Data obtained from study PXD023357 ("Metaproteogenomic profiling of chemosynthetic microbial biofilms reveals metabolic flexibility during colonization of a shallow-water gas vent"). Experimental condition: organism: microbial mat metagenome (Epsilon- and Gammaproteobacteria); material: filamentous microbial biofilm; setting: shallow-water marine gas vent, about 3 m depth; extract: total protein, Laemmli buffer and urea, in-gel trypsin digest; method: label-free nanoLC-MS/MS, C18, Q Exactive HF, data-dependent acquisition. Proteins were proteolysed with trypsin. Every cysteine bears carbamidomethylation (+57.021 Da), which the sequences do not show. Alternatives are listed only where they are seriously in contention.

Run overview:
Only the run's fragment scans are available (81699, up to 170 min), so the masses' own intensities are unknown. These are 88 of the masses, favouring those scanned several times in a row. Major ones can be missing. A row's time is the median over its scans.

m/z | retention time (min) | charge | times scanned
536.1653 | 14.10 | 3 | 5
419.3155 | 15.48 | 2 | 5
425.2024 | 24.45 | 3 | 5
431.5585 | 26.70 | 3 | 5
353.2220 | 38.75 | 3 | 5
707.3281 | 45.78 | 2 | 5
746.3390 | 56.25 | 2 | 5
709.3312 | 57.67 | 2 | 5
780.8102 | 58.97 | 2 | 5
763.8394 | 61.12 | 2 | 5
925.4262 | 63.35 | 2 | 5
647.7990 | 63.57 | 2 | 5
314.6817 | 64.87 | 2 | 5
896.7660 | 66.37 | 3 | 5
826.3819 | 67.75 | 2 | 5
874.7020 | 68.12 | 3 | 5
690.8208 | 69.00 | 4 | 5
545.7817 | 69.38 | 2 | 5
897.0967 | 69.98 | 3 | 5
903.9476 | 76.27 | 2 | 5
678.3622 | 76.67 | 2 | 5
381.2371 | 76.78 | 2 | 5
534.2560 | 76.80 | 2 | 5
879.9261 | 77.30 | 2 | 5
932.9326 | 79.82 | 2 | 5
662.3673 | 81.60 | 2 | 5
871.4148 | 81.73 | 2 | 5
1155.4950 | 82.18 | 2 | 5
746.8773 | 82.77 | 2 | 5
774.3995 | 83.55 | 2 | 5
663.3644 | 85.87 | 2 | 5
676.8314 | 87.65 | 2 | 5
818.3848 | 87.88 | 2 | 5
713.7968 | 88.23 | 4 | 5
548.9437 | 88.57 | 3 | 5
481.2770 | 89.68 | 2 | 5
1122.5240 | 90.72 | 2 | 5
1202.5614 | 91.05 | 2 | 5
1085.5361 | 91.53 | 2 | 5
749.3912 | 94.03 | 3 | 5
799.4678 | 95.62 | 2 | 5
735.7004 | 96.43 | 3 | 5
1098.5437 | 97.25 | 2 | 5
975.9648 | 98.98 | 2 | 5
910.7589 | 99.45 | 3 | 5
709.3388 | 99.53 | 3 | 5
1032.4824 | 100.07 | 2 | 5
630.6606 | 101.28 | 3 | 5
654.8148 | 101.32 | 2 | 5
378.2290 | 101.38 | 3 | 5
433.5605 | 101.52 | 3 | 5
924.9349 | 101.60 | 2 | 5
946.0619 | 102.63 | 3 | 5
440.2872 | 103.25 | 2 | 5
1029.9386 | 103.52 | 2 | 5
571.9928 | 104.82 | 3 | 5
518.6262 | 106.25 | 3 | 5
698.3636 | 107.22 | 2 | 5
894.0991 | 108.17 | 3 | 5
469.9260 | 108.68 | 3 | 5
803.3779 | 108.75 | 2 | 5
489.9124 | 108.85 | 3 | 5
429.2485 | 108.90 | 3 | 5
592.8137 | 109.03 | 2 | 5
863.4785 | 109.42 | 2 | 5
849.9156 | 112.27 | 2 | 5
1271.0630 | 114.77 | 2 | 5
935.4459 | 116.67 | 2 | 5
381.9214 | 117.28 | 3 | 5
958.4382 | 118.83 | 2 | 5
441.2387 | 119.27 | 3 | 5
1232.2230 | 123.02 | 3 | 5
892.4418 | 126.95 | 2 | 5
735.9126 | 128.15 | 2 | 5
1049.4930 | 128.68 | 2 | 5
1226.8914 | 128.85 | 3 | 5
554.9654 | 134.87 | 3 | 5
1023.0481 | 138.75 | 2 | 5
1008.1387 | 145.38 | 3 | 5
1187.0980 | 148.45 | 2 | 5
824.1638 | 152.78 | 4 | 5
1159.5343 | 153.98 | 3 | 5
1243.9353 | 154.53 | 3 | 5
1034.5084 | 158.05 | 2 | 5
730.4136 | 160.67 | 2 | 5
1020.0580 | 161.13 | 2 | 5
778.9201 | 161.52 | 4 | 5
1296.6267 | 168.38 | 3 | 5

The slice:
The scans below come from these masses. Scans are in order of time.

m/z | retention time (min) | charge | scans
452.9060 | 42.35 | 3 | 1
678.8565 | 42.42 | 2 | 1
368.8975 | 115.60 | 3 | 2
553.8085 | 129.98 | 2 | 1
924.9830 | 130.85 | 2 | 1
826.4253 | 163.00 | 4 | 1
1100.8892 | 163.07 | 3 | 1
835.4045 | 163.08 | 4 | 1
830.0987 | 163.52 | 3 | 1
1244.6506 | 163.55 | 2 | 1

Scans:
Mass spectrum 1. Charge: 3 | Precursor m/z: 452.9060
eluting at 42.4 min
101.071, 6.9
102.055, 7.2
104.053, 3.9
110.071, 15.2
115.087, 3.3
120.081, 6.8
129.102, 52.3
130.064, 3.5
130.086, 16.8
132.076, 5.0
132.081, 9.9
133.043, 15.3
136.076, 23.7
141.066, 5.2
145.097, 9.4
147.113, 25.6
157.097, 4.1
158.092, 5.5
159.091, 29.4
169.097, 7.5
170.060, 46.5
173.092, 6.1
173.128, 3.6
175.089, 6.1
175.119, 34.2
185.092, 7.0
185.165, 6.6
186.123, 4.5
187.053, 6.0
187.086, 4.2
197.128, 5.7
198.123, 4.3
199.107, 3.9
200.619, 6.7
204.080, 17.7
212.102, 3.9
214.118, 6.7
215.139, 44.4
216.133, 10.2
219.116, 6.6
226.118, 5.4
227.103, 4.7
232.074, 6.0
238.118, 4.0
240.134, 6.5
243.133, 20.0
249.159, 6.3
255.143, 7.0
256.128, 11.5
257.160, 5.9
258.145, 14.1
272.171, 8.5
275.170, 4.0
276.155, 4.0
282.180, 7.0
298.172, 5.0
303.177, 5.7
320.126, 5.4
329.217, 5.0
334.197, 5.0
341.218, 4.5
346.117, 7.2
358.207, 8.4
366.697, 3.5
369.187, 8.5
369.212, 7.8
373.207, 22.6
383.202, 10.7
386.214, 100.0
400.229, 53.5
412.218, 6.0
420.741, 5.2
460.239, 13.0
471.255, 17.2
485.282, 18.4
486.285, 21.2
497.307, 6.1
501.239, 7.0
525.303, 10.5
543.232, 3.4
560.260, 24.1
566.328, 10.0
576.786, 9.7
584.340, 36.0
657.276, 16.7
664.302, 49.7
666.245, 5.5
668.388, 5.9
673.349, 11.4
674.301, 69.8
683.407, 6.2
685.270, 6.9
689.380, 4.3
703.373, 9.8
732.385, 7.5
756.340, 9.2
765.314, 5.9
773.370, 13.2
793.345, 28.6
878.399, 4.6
Match: SKSPALVNCPQR (98%)
Interpreted peaks: immonium Q (101.071) | immonium C(cam) (133.043) | y1-NH3 (158.092) | y1 (175.119) | b2-H2O (198.123) | b2-NH3 (199.107) | y3²⁺ (200.619) | b2 (216.133) | internal SPA-H2O (238.118) | internal SPA (256.128) | a3 (275.170) | internal PAL (282.180) | y2 (303.177) | internal SPAL (369.212) | y3-NH3 (383.202) | y3 (400.229) | b5 (471.255) | y4-NH3 (543.232) | y4 (560.260) | b6-H2O (566.328) | b6 (584.340) | y5-NH3 (657.276) | y5 (674.301) | b7 (683.407) | y6-NH3 (756.340) | y6 (773.370)

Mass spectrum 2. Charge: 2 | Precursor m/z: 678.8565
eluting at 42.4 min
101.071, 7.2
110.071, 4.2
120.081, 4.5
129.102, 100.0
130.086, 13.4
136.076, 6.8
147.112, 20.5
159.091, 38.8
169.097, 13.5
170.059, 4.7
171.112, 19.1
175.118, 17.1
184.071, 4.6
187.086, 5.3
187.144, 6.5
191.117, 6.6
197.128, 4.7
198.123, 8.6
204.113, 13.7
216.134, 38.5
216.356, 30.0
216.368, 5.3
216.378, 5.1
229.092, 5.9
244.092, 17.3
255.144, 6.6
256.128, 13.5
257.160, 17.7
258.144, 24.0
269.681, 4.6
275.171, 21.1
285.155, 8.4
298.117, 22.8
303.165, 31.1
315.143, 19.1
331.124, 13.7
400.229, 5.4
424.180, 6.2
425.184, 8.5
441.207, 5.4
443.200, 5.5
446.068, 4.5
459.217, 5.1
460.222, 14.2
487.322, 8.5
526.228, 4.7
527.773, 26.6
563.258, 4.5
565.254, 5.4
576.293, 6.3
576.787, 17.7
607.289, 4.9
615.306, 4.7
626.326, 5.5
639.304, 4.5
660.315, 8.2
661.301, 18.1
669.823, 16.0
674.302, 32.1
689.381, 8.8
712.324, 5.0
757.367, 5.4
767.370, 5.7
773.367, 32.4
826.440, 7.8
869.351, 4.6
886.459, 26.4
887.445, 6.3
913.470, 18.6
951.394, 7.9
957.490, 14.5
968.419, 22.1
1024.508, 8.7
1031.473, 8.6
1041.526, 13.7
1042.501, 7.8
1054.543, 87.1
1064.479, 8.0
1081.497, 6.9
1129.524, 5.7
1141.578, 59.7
Same neutral mass as scan 1, in a different charge state and at about the same time. The peaks in common include that scan's b2, y1, y3, y5 and y6.
Match: SKSPALVNCPQR (99%)
Interpreted peaks: immonium Q (101.071) | y1 (175.118) | b2-H2O (198.123) | b2 (216.134) | internal SPA (256.128) | a3 (275.171) | b3-H2O (285.155) | b3 (303.165) | y3 (400.229) | b10²⁺ (527.773) | y11-H2O²⁺ (626.326) | y5 (674.302) | y6 (773.367) | y7 (886.459) | b9 (957.490) | b10 (1054.543) | y10 (1141.578)

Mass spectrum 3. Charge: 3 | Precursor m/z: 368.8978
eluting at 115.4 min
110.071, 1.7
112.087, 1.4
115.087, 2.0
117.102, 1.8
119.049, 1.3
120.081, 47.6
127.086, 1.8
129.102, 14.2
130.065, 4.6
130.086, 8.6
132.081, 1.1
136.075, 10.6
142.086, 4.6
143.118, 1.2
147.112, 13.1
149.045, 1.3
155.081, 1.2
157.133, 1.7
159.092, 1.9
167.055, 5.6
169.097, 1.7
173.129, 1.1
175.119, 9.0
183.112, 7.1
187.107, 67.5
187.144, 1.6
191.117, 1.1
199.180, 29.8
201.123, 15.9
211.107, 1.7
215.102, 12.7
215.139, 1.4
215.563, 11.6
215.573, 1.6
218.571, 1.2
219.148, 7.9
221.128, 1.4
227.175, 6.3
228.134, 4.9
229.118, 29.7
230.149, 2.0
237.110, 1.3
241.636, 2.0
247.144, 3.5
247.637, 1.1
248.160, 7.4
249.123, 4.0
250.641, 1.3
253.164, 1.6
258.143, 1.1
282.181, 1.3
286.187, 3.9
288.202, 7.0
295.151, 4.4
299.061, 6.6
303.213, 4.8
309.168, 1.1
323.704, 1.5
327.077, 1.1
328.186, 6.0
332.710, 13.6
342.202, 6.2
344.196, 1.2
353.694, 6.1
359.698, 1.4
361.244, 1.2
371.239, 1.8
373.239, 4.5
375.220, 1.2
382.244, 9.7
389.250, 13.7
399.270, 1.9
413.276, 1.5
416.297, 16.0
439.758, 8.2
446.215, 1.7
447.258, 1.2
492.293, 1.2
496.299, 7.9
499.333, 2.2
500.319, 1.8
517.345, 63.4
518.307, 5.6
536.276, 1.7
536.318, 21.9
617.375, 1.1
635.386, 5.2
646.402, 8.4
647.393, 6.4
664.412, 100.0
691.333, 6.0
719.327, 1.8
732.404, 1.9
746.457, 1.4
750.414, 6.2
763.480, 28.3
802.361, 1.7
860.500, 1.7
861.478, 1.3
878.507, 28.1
Match: ILDVFTLRK (99%)
Interpreted peaks: immonium R-NH3 (112.087) | immonium F (120.081) | y1-H2O (129.102) | y1-NH3 (130.086) | y1 (147.112) | internal DV-CO (187.107) | internal TL-CO (187.144) | a2 (199.180) | internal LD-CO (201.123) | internal DV (215.102) | internal TL (215.139) | internal VF-CO (219.148) | internal FT-CO (221.128) | b2 (227.175) | internal LD (229.118) | internal VF (247.144) | internal FT (249.123) | y2-NH3 (286.187) | y2 (303.213) | y5-H2O²⁺ (323.704) | internal LDV (328.186) | y5²⁺ (332.710) | b3 (342.202) | internal TLR (371.239) | y6-H2O²⁺ (373.239) | y6²⁺ (382.244) | y3-NH3 (399.270) | y3 (416.297) | y7²⁺ (439.758) | y8²⁺ (496.299) | y4-H2O (499.333) | y4-NH3 (500.319) | y4 (517.345) | internal FTLR (518.307) | y5-H2O (646.402) | y5 (664.412) | y6-NH3 (746.457) | y6 (763.480) | y7-H2O (860.500) | y7-NH3 (861.478) | y7 (878.507)

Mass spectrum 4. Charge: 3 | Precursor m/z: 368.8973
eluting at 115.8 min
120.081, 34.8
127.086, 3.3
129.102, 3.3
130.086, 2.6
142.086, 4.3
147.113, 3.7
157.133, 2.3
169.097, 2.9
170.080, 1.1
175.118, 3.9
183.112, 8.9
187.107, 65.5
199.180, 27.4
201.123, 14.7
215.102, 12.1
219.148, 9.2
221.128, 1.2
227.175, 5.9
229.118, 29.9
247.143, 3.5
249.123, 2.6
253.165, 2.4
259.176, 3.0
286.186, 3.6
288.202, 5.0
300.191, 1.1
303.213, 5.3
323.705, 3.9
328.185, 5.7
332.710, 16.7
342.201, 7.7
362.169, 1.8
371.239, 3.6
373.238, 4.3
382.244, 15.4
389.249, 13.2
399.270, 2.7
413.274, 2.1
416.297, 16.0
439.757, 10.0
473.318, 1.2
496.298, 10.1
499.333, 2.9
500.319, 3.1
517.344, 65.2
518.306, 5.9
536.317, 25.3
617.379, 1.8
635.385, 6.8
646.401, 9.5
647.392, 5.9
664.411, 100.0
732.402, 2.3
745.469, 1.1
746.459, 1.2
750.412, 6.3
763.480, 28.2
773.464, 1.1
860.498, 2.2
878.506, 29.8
Same precursor as scan 3 and at about the same time. Shared peaks include scan 3's y4, y5, y5²⁺, y6, y6²⁺, y7, y7²⁺ and y8²⁺.
Match: ILDVFTLRK (99%)
Interpreted peaks: immonium F (120.081) | y1-H2O (129.102) | y1-NH3 (130.086) | y1 (147.113) | internal DV-CO (187.107) | a2 (199.180) | internal LD-CO (201.123) | internal DV (215.102) | internal VF-CO (219.148) | internal FT-CO (221.128) | b2 (227.175) | internal LD (229.118) | internal VF (247.143) | internal FT (249.123) | y4²⁺ (259.176) | y2-NH3 (286.186) | y2 (303.213) | y5-H2O²⁺ (323.705) | internal LDV (328.185) | y5²⁺ (332.710) | b3 (342.201) | internal DVF (362.169) | internal TLR (371.239) | y6-H2O²⁺ (373.238) | y6²⁺ (382.244) | y3-NH3 (399.270) | y3 (416.297) | y7²⁺ (439.757) | y8²⁺ (496.298) | y4-H2O (499.333) | y4-NH3 (500.319) | y4 (517.344) | internal FTLR (518.306) | y5-H2O (646.401) | y5-NH3 (647.392) | y5 (664.411) | y6-H2O (745.469) | y6-NH3 (746.459) | y6 (763.480) | y7-H2O (860.498) | y7 (878.506)

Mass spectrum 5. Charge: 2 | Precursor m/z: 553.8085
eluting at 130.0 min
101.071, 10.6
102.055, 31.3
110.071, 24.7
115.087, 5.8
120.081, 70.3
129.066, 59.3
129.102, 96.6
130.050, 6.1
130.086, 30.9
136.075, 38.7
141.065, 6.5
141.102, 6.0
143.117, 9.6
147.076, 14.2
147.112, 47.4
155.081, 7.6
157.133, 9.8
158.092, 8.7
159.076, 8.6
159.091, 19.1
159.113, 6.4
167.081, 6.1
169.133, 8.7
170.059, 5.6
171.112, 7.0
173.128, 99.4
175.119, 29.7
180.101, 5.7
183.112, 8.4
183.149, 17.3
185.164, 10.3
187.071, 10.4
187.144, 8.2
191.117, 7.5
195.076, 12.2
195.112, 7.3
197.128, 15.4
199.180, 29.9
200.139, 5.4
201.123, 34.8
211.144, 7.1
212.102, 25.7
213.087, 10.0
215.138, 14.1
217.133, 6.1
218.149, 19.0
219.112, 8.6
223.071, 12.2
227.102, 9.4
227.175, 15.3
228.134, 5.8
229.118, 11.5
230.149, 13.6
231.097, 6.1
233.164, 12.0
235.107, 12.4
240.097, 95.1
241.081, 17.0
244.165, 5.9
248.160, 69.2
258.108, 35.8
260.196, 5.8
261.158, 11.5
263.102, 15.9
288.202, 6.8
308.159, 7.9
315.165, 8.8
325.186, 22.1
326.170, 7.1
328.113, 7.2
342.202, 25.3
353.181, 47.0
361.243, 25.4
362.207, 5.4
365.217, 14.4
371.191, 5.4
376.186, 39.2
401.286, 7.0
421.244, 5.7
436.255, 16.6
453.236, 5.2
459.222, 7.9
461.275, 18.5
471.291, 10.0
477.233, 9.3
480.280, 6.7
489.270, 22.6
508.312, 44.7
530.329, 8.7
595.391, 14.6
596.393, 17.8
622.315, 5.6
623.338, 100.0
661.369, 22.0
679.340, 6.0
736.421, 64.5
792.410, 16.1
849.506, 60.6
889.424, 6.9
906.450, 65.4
Match: EQLIDFITK (99%)
Interpreted peaks: immonium Q (101.071) | a1 (102.055) | immonium F (120.081) | y1-H2O (129.102) | y1-NH3 (130.086) | y1 (147.112) | y2-H2O (230.149) | b2-H2O (240.097) | b2-NH3 (241.081) | y2 (248.160) | b2 (258.108) | internal LID (342.202) | b3-H2O (353.181) | y3 (361.243) | internal FIT (362.207) | b3 (371.191) | internal IDF (376.186) | internal DFIT (477.233) | y8-H2O²⁺ (480.280) | internal LIDF (489.270) | y4 (508.312) | y5 (623.338) | y6 (736.421) | y7 (849.506)
Likely interfering peptide: TVNMMELIR/2 at m/z 553.79, with y1 (175.119) | b2 (201.123) | y2 (288.202) | b3 (315.165) | y3 (401.286) | y4 (530.329) | y5 (661.369) | y6 (792.410) | y7 (906.450)

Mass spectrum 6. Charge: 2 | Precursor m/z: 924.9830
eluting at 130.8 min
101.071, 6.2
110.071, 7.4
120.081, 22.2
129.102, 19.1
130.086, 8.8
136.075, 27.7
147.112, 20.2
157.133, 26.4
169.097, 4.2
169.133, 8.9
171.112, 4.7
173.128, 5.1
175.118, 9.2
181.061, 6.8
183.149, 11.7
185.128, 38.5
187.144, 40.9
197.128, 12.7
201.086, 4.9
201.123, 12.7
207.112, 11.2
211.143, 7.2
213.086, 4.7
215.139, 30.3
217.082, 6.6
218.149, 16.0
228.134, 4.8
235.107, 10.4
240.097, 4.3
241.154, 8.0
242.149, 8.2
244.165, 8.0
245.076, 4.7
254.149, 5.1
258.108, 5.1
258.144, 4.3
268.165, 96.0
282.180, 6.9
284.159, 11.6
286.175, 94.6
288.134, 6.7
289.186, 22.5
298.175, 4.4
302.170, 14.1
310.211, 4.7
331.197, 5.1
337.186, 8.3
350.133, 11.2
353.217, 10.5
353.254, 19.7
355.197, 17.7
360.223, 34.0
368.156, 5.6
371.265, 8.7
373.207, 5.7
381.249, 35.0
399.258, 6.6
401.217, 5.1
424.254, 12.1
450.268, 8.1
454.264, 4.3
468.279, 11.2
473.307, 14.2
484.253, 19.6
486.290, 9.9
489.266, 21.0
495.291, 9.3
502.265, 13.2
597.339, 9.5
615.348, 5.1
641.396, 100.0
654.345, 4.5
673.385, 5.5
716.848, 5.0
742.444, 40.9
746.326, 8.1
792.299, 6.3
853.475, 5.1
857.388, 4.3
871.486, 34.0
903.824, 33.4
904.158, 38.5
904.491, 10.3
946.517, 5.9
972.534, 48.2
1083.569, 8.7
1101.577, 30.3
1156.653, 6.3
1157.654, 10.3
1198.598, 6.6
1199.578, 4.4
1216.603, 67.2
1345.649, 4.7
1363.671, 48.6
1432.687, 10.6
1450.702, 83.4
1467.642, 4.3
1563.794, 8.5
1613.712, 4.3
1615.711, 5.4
Match: ALTISFDETETPALAAAK (99%)
Interpreted peaks: immonium F (120.081) | y1-H2O (129.102) | y1-NH3 (130.086) | y1 (147.112) | a2 (157.133) | internal PA (169.097) | b2 (185.128) | internal LT-CO (187.144) | internal LT-H2O (197.128) | y2-NH3 (201.123) | internal SF-CO (207.112) | internal LT (215.139) | internal DE-CO (217.082) | y2 (218.149) | internal SF (235.107) | internal DE (245.076) | b3-H2O (268.165) | internal PAL (282.180) | internal TIS-H2O (284.159) | b3 (286.175) | y3 (289.186) | internal TIS (302.170) | internal SFD (350.133) | internal PALA (353.217) | y4 (360.223) | a4 (371.265) | b4-H2O (381.249) | b4 (399.258) | internal PALAA (424.254) | b5-H2O (468.279) | y5 (473.307) | b5 (486.290) | internal PALAAA (495.291) | b6-H2O (615.348) | y7 (641.396) | y14-H2O²⁺ (716.848) | y8 (742.444) | y9-H2O (853.475) | y9 (871.486) | y10 (972.534) | y11-H2O (1083.569) | y11 (1101.577) | y12-H2O (1198.598) | y12-NH3 (1199.578) | y12 (1216.603) | y13-H2O (1345.649) | y13 (1363.671) | y14-H2O (1432.687) | y14 (1450.702) | y15 (1563.794)

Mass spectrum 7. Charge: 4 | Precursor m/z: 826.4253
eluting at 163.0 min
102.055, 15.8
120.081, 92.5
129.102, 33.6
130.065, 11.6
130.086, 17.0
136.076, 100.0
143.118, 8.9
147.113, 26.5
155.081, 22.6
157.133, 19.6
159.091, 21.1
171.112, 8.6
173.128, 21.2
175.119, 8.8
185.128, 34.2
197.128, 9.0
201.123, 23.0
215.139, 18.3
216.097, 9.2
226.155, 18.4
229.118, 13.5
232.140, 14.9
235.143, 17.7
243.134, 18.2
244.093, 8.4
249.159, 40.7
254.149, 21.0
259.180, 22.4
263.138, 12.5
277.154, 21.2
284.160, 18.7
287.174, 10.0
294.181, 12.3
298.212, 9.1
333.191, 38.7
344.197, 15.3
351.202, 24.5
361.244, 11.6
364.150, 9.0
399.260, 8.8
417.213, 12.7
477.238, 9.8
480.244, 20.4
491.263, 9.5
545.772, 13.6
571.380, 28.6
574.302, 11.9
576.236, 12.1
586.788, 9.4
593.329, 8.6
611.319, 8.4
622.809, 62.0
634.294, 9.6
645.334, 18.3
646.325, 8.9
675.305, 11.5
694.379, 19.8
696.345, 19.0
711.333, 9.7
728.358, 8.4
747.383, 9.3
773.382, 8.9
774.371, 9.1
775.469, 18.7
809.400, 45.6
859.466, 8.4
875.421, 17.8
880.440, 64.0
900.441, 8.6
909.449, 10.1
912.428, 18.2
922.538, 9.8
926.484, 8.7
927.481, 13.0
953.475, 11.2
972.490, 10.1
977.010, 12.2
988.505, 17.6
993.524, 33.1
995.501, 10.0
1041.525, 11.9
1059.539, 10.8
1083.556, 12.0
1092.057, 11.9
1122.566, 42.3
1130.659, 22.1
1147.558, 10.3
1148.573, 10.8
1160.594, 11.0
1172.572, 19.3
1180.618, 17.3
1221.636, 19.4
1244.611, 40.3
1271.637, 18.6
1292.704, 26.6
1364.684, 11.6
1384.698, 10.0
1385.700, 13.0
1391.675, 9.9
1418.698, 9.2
Match: YLSQPFHVAEVFTGSPGVYVELADTLEGFK as its M+2 isotope (90%)
Interpreted peaks: immonium E (102.055) | immonium F (120.081) | y1-H2O (129.102) | y1-NH3 (130.086) | immonium Y (136.076) | y1 (147.113) | a2 (249.159) | internal PGV (254.149) | b2 (277.154) | y2 (294.181) | y3-H2O (333.191) | y3 (351.202) | internal PGVY (417.213) | y4 (480.244) | b10²⁺ (586.788) | y5 (593.329) | y11²⁺ (611.319) | y6 (694.379) | y7 (809.400) | y8 (880.440) | b17-H2O²⁺ (900.441) | b17²⁺ (909.449) | b8 (972.490) | y9 (993.524) | y10 (1122.566) | b10 (1172.572) | y11 (1221.636) | b11 (1271.637) | y12 (1384.698) | y12 13C (1385.700) | b12 (1418.698)

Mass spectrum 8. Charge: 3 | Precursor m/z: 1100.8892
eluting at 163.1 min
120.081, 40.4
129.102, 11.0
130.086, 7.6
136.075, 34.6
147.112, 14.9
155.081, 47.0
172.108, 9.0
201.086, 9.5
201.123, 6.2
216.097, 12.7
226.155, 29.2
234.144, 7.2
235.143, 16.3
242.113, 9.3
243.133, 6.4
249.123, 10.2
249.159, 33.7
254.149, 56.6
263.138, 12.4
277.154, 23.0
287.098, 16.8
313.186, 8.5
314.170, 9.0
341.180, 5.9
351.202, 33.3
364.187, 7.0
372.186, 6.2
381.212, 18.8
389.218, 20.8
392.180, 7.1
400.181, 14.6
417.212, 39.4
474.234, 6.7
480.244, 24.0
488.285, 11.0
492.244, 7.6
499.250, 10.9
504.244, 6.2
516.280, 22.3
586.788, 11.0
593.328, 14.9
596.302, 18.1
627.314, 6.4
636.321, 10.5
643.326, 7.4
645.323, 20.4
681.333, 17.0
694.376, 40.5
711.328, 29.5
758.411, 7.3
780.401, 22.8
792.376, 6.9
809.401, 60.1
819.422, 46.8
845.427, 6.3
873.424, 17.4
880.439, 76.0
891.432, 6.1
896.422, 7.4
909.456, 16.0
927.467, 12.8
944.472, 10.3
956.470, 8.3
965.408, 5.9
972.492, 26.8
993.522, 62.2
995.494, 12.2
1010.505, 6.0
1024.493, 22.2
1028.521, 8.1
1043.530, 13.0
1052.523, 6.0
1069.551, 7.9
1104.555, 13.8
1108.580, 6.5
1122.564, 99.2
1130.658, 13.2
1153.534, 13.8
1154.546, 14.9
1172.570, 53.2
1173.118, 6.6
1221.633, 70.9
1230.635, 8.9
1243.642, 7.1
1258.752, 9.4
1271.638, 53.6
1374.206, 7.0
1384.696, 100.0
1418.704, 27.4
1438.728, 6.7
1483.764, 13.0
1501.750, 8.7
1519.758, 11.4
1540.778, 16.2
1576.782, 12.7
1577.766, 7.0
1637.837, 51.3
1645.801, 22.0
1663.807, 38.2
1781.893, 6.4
Match: YLSQPFHVAEVFTGSPGVYVELADTLEGFK (99%)
Interpreted peaks: immonium F (120.081) | y1-H2O (129.102) | y1-NH3 (130.086) | immonium Y (136.075) | y1 (147.112) | internal PG (155.081) | internal AE (201.086) | internal LS (201.123) | internal SQ (216.097) | internal VY-CO (235.143) | internal GSP (242.113) | internal EL (243.133) | internal FT (249.123) | a2 (249.159) | internal PGV (254.149) | internal VY (263.138) | b2 (277.154) | internal ELA (314.170) | internal SPGV (341.180) | y3 (351.202) | b3 (364.187) | internal YVE (392.180) | internal PGVY (417.212) | b4-H2O (474.234) | y4 (480.244) | b4 (492.244) | internal PGVYV (516.280) | b10²⁺ (586.788) | y5 (593.328) | b11-H2O²⁺ (627.314) | b11²⁺ (636.321) | internal PGVYVE (645.323) | internal PFHVAE (681.333) | y6 (694.376) | y7-NH3 (792.376) | y7 (809.401) | y15²⁺ (819.422) | a7 (845.427) | b7 (873.424) | y8 (880.439) | b8 (972.492) | y9 (993.522) | b9 (1043.530) | y10-H2O (1104.555) | y10 (1122.564) | b10 (1172.570) | y11 (1221.633) | a11 (1243.642) | b11 (1271.638) | y12 (1384.696) | b12 (1418.704) | y13 (1483.764) | b13-H2O (1501.750) | b13 (1519.758) | y14 (1540.778) | b14 (1576.782) | b29²⁺ (1577.766) | y15 (1637.837) | b15-H2O (1645.801) | b15 (1663.807) | y17 (1781.893)

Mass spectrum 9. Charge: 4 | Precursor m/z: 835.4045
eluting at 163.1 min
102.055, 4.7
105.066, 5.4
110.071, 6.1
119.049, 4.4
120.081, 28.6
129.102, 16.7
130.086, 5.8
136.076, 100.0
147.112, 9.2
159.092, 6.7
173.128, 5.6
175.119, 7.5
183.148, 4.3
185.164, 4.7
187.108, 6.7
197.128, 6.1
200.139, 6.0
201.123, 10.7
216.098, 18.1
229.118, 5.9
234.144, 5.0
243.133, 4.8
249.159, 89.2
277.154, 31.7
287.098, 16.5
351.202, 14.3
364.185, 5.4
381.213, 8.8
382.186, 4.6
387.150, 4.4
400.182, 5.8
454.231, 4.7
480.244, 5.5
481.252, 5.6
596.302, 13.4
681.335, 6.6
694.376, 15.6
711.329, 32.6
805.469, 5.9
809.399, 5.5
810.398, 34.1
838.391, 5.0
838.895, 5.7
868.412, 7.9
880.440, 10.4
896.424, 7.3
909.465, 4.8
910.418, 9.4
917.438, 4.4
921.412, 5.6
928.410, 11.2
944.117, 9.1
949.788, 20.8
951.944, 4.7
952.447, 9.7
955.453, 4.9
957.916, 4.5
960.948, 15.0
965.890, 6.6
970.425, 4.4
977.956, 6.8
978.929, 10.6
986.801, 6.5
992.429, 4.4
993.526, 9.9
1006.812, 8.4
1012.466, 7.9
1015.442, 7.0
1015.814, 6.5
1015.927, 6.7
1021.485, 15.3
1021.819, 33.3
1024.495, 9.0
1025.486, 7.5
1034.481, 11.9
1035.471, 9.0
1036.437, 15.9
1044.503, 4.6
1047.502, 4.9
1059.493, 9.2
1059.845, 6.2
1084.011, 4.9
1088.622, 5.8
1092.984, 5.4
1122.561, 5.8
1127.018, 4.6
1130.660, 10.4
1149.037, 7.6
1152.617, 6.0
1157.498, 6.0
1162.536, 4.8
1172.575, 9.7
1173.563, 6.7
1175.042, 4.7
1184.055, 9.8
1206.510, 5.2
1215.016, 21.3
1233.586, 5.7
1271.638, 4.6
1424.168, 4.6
Match: not identified

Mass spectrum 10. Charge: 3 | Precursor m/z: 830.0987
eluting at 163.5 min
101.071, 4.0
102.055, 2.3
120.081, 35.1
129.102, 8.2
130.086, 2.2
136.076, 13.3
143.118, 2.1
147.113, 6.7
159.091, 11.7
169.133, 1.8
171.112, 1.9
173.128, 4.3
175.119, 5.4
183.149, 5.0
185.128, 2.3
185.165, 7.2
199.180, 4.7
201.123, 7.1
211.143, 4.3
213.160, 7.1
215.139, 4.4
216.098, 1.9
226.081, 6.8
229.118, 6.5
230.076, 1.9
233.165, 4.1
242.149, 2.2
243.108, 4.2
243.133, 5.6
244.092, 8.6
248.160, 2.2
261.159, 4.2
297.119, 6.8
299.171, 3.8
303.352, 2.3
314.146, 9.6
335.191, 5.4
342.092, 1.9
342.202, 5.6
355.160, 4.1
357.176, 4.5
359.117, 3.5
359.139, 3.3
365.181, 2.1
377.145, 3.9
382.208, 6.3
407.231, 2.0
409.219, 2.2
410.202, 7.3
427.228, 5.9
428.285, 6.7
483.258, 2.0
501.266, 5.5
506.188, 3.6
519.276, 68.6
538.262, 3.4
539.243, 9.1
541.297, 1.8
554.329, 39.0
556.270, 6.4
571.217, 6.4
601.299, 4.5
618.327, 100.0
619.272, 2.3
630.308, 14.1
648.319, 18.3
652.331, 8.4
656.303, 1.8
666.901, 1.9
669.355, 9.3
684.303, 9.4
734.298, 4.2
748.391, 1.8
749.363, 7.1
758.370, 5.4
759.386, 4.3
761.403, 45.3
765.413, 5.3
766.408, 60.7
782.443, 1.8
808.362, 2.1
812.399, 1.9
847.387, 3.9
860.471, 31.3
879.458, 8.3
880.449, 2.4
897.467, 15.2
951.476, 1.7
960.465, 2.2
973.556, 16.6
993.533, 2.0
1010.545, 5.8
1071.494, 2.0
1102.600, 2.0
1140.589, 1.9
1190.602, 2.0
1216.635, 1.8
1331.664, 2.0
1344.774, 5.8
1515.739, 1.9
Match: QNAIELLDLFDNEIVLEPSSTK (99%)
Interpreted peaks: a1 (101.071) | immonium E (102.055) | immonium F (120.081) | y1-H2O (129.102) | y1-NH3 (130.086) | y1 (147.113) | internal AI (185.128) | internal IV-CO (185.165) | internal LD-CO (201.123) | internal IV (213.160) | internal IE-CO (215.139) | internal NE-CO (216.098) | b2-NH3 (226.081) | internal LD (229.118) | internal DN (230.076) | internal LF-CO (233.165) | b2 (243.108) | internal IE (243.133) | internal NE (244.092) | y2 (248.160) | internal LF (261.159) | b3-NH3 (297.119) | internal NAI (299.171) | b3 (314.146) | y3 (335.191) | internal LLD (342.202) | internal NEI (357.176) | internal DNE (359.117) | internal FDN (377.145) | b4-H2O (409.219) | b4-NH3 (410.202) | b4 (427.228) | y5-H2O (501.266) | internal FDNE (506.188) | y5 (519.276) | b5-H2O (538.262) | b5-NH3 (539.243) | b5 (556.270) | y6-H2O (630.308) | y6 (648.319) | b6-NH3 (652.331) | b6 (669.355) | y7 (761.403) | b7-NH3 (765.413) | b7 (782.443) | y8 (860.471) | b8-H2O (879.458) | b8 (897.467) | y9 (973.556) | b9-NH3 (993.533) | b9 (1010.545) | y10 (1102.600) | b10-NH3 (1140.589) | y11 (1216.635) | y12 (1331.664) | b13 (1515.739)

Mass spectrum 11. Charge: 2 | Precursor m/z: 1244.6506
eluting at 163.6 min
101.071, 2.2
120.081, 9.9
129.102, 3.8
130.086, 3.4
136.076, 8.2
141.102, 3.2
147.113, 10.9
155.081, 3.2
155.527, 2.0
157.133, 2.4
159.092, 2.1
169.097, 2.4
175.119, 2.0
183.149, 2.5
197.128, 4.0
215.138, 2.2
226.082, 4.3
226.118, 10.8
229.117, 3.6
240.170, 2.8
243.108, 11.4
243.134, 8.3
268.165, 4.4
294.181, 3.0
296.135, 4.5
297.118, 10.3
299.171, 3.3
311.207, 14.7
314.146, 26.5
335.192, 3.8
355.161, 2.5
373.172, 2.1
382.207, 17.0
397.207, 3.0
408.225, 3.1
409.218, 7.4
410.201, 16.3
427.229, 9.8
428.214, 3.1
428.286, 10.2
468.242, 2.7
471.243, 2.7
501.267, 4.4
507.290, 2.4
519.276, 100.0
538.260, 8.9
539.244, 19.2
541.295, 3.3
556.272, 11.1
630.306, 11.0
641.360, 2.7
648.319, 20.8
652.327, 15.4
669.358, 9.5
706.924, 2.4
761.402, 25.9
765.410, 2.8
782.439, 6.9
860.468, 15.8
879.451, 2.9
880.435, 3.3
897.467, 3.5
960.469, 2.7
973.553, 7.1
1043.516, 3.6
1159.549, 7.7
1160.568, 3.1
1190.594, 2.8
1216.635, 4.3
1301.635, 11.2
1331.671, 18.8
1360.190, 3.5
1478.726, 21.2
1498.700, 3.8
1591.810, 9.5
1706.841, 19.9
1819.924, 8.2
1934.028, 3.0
The same neutral mass as scan 10, in a different charge state and at about the same time. Shared peaks include that scan's y3, y5, y6, y7, y8, y9, y11 and y12.
Match: QNAIELLDLFDNEIVLEPSSTK (99%)
Interpreted peaks: a1 (101.071) | immonium F (120.081) | y1-H2O (129.102) | y1-NH3 (130.086) | y1 (147.113) | internal IE-CO (215.138) | b2-NH3 (226.082) | internal LD (229.117) | b2 (243.108) | internal IE (243.134) | b3-H2O (296.135) | b3-NH3 (297.118) | internal NAI (299.171) | b3 (314.146) | y3 (335.192) | internal PSST (373.172) | b4-H2O (409.218) | b4-NH3 (410.201) | b4 (427.229) | internal NAIE (428.214) | internal ELLD (471.243) | y5-H2O (501.267) | y5 (519.276) | b5-H2O (538.260) | b5-NH3 (539.244) | b5 (556.272) | y6-H2O (630.306) | a6 (641.360) | y6 (648.319) | b6-NH3 (652.327) | b6 (669.358) | y7 (761.402) | b7-NH3 (765.410) | b7 (782.439) | y8 (860.468) | b8-H2O (879.451) | b8-NH3 (880.435) | b8 (897.467) | y9 (973.553) | y11 (1216.635) | y12 (1331.671) | y13 (1478.726) | b13-NH3 (1498.700) | y14 (1591.810) | y15 (1706.841) | y16 (1819.924)

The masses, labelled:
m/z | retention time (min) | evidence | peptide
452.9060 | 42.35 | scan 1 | SKSPALVNCPQR
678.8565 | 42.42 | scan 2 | SKSPALVNCPQR
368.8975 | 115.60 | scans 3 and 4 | ILDVFTLRK
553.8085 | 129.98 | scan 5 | EQLIDFITK
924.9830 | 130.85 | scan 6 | ALTISFDETETPALAAAK
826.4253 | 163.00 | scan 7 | YLSQPFHVAEVFTGSPGVYVELADTLEGFK as its M+2 isotope
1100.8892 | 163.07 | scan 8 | YLSQPFHVAEVFTGSPGVYVELADTLEGFK
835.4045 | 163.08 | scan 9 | not assigned
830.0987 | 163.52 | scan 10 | QNAIELLDLFDNEIVLEPSSTK
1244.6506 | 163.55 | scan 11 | QNAIELLDLFDNEIVLEPSSTK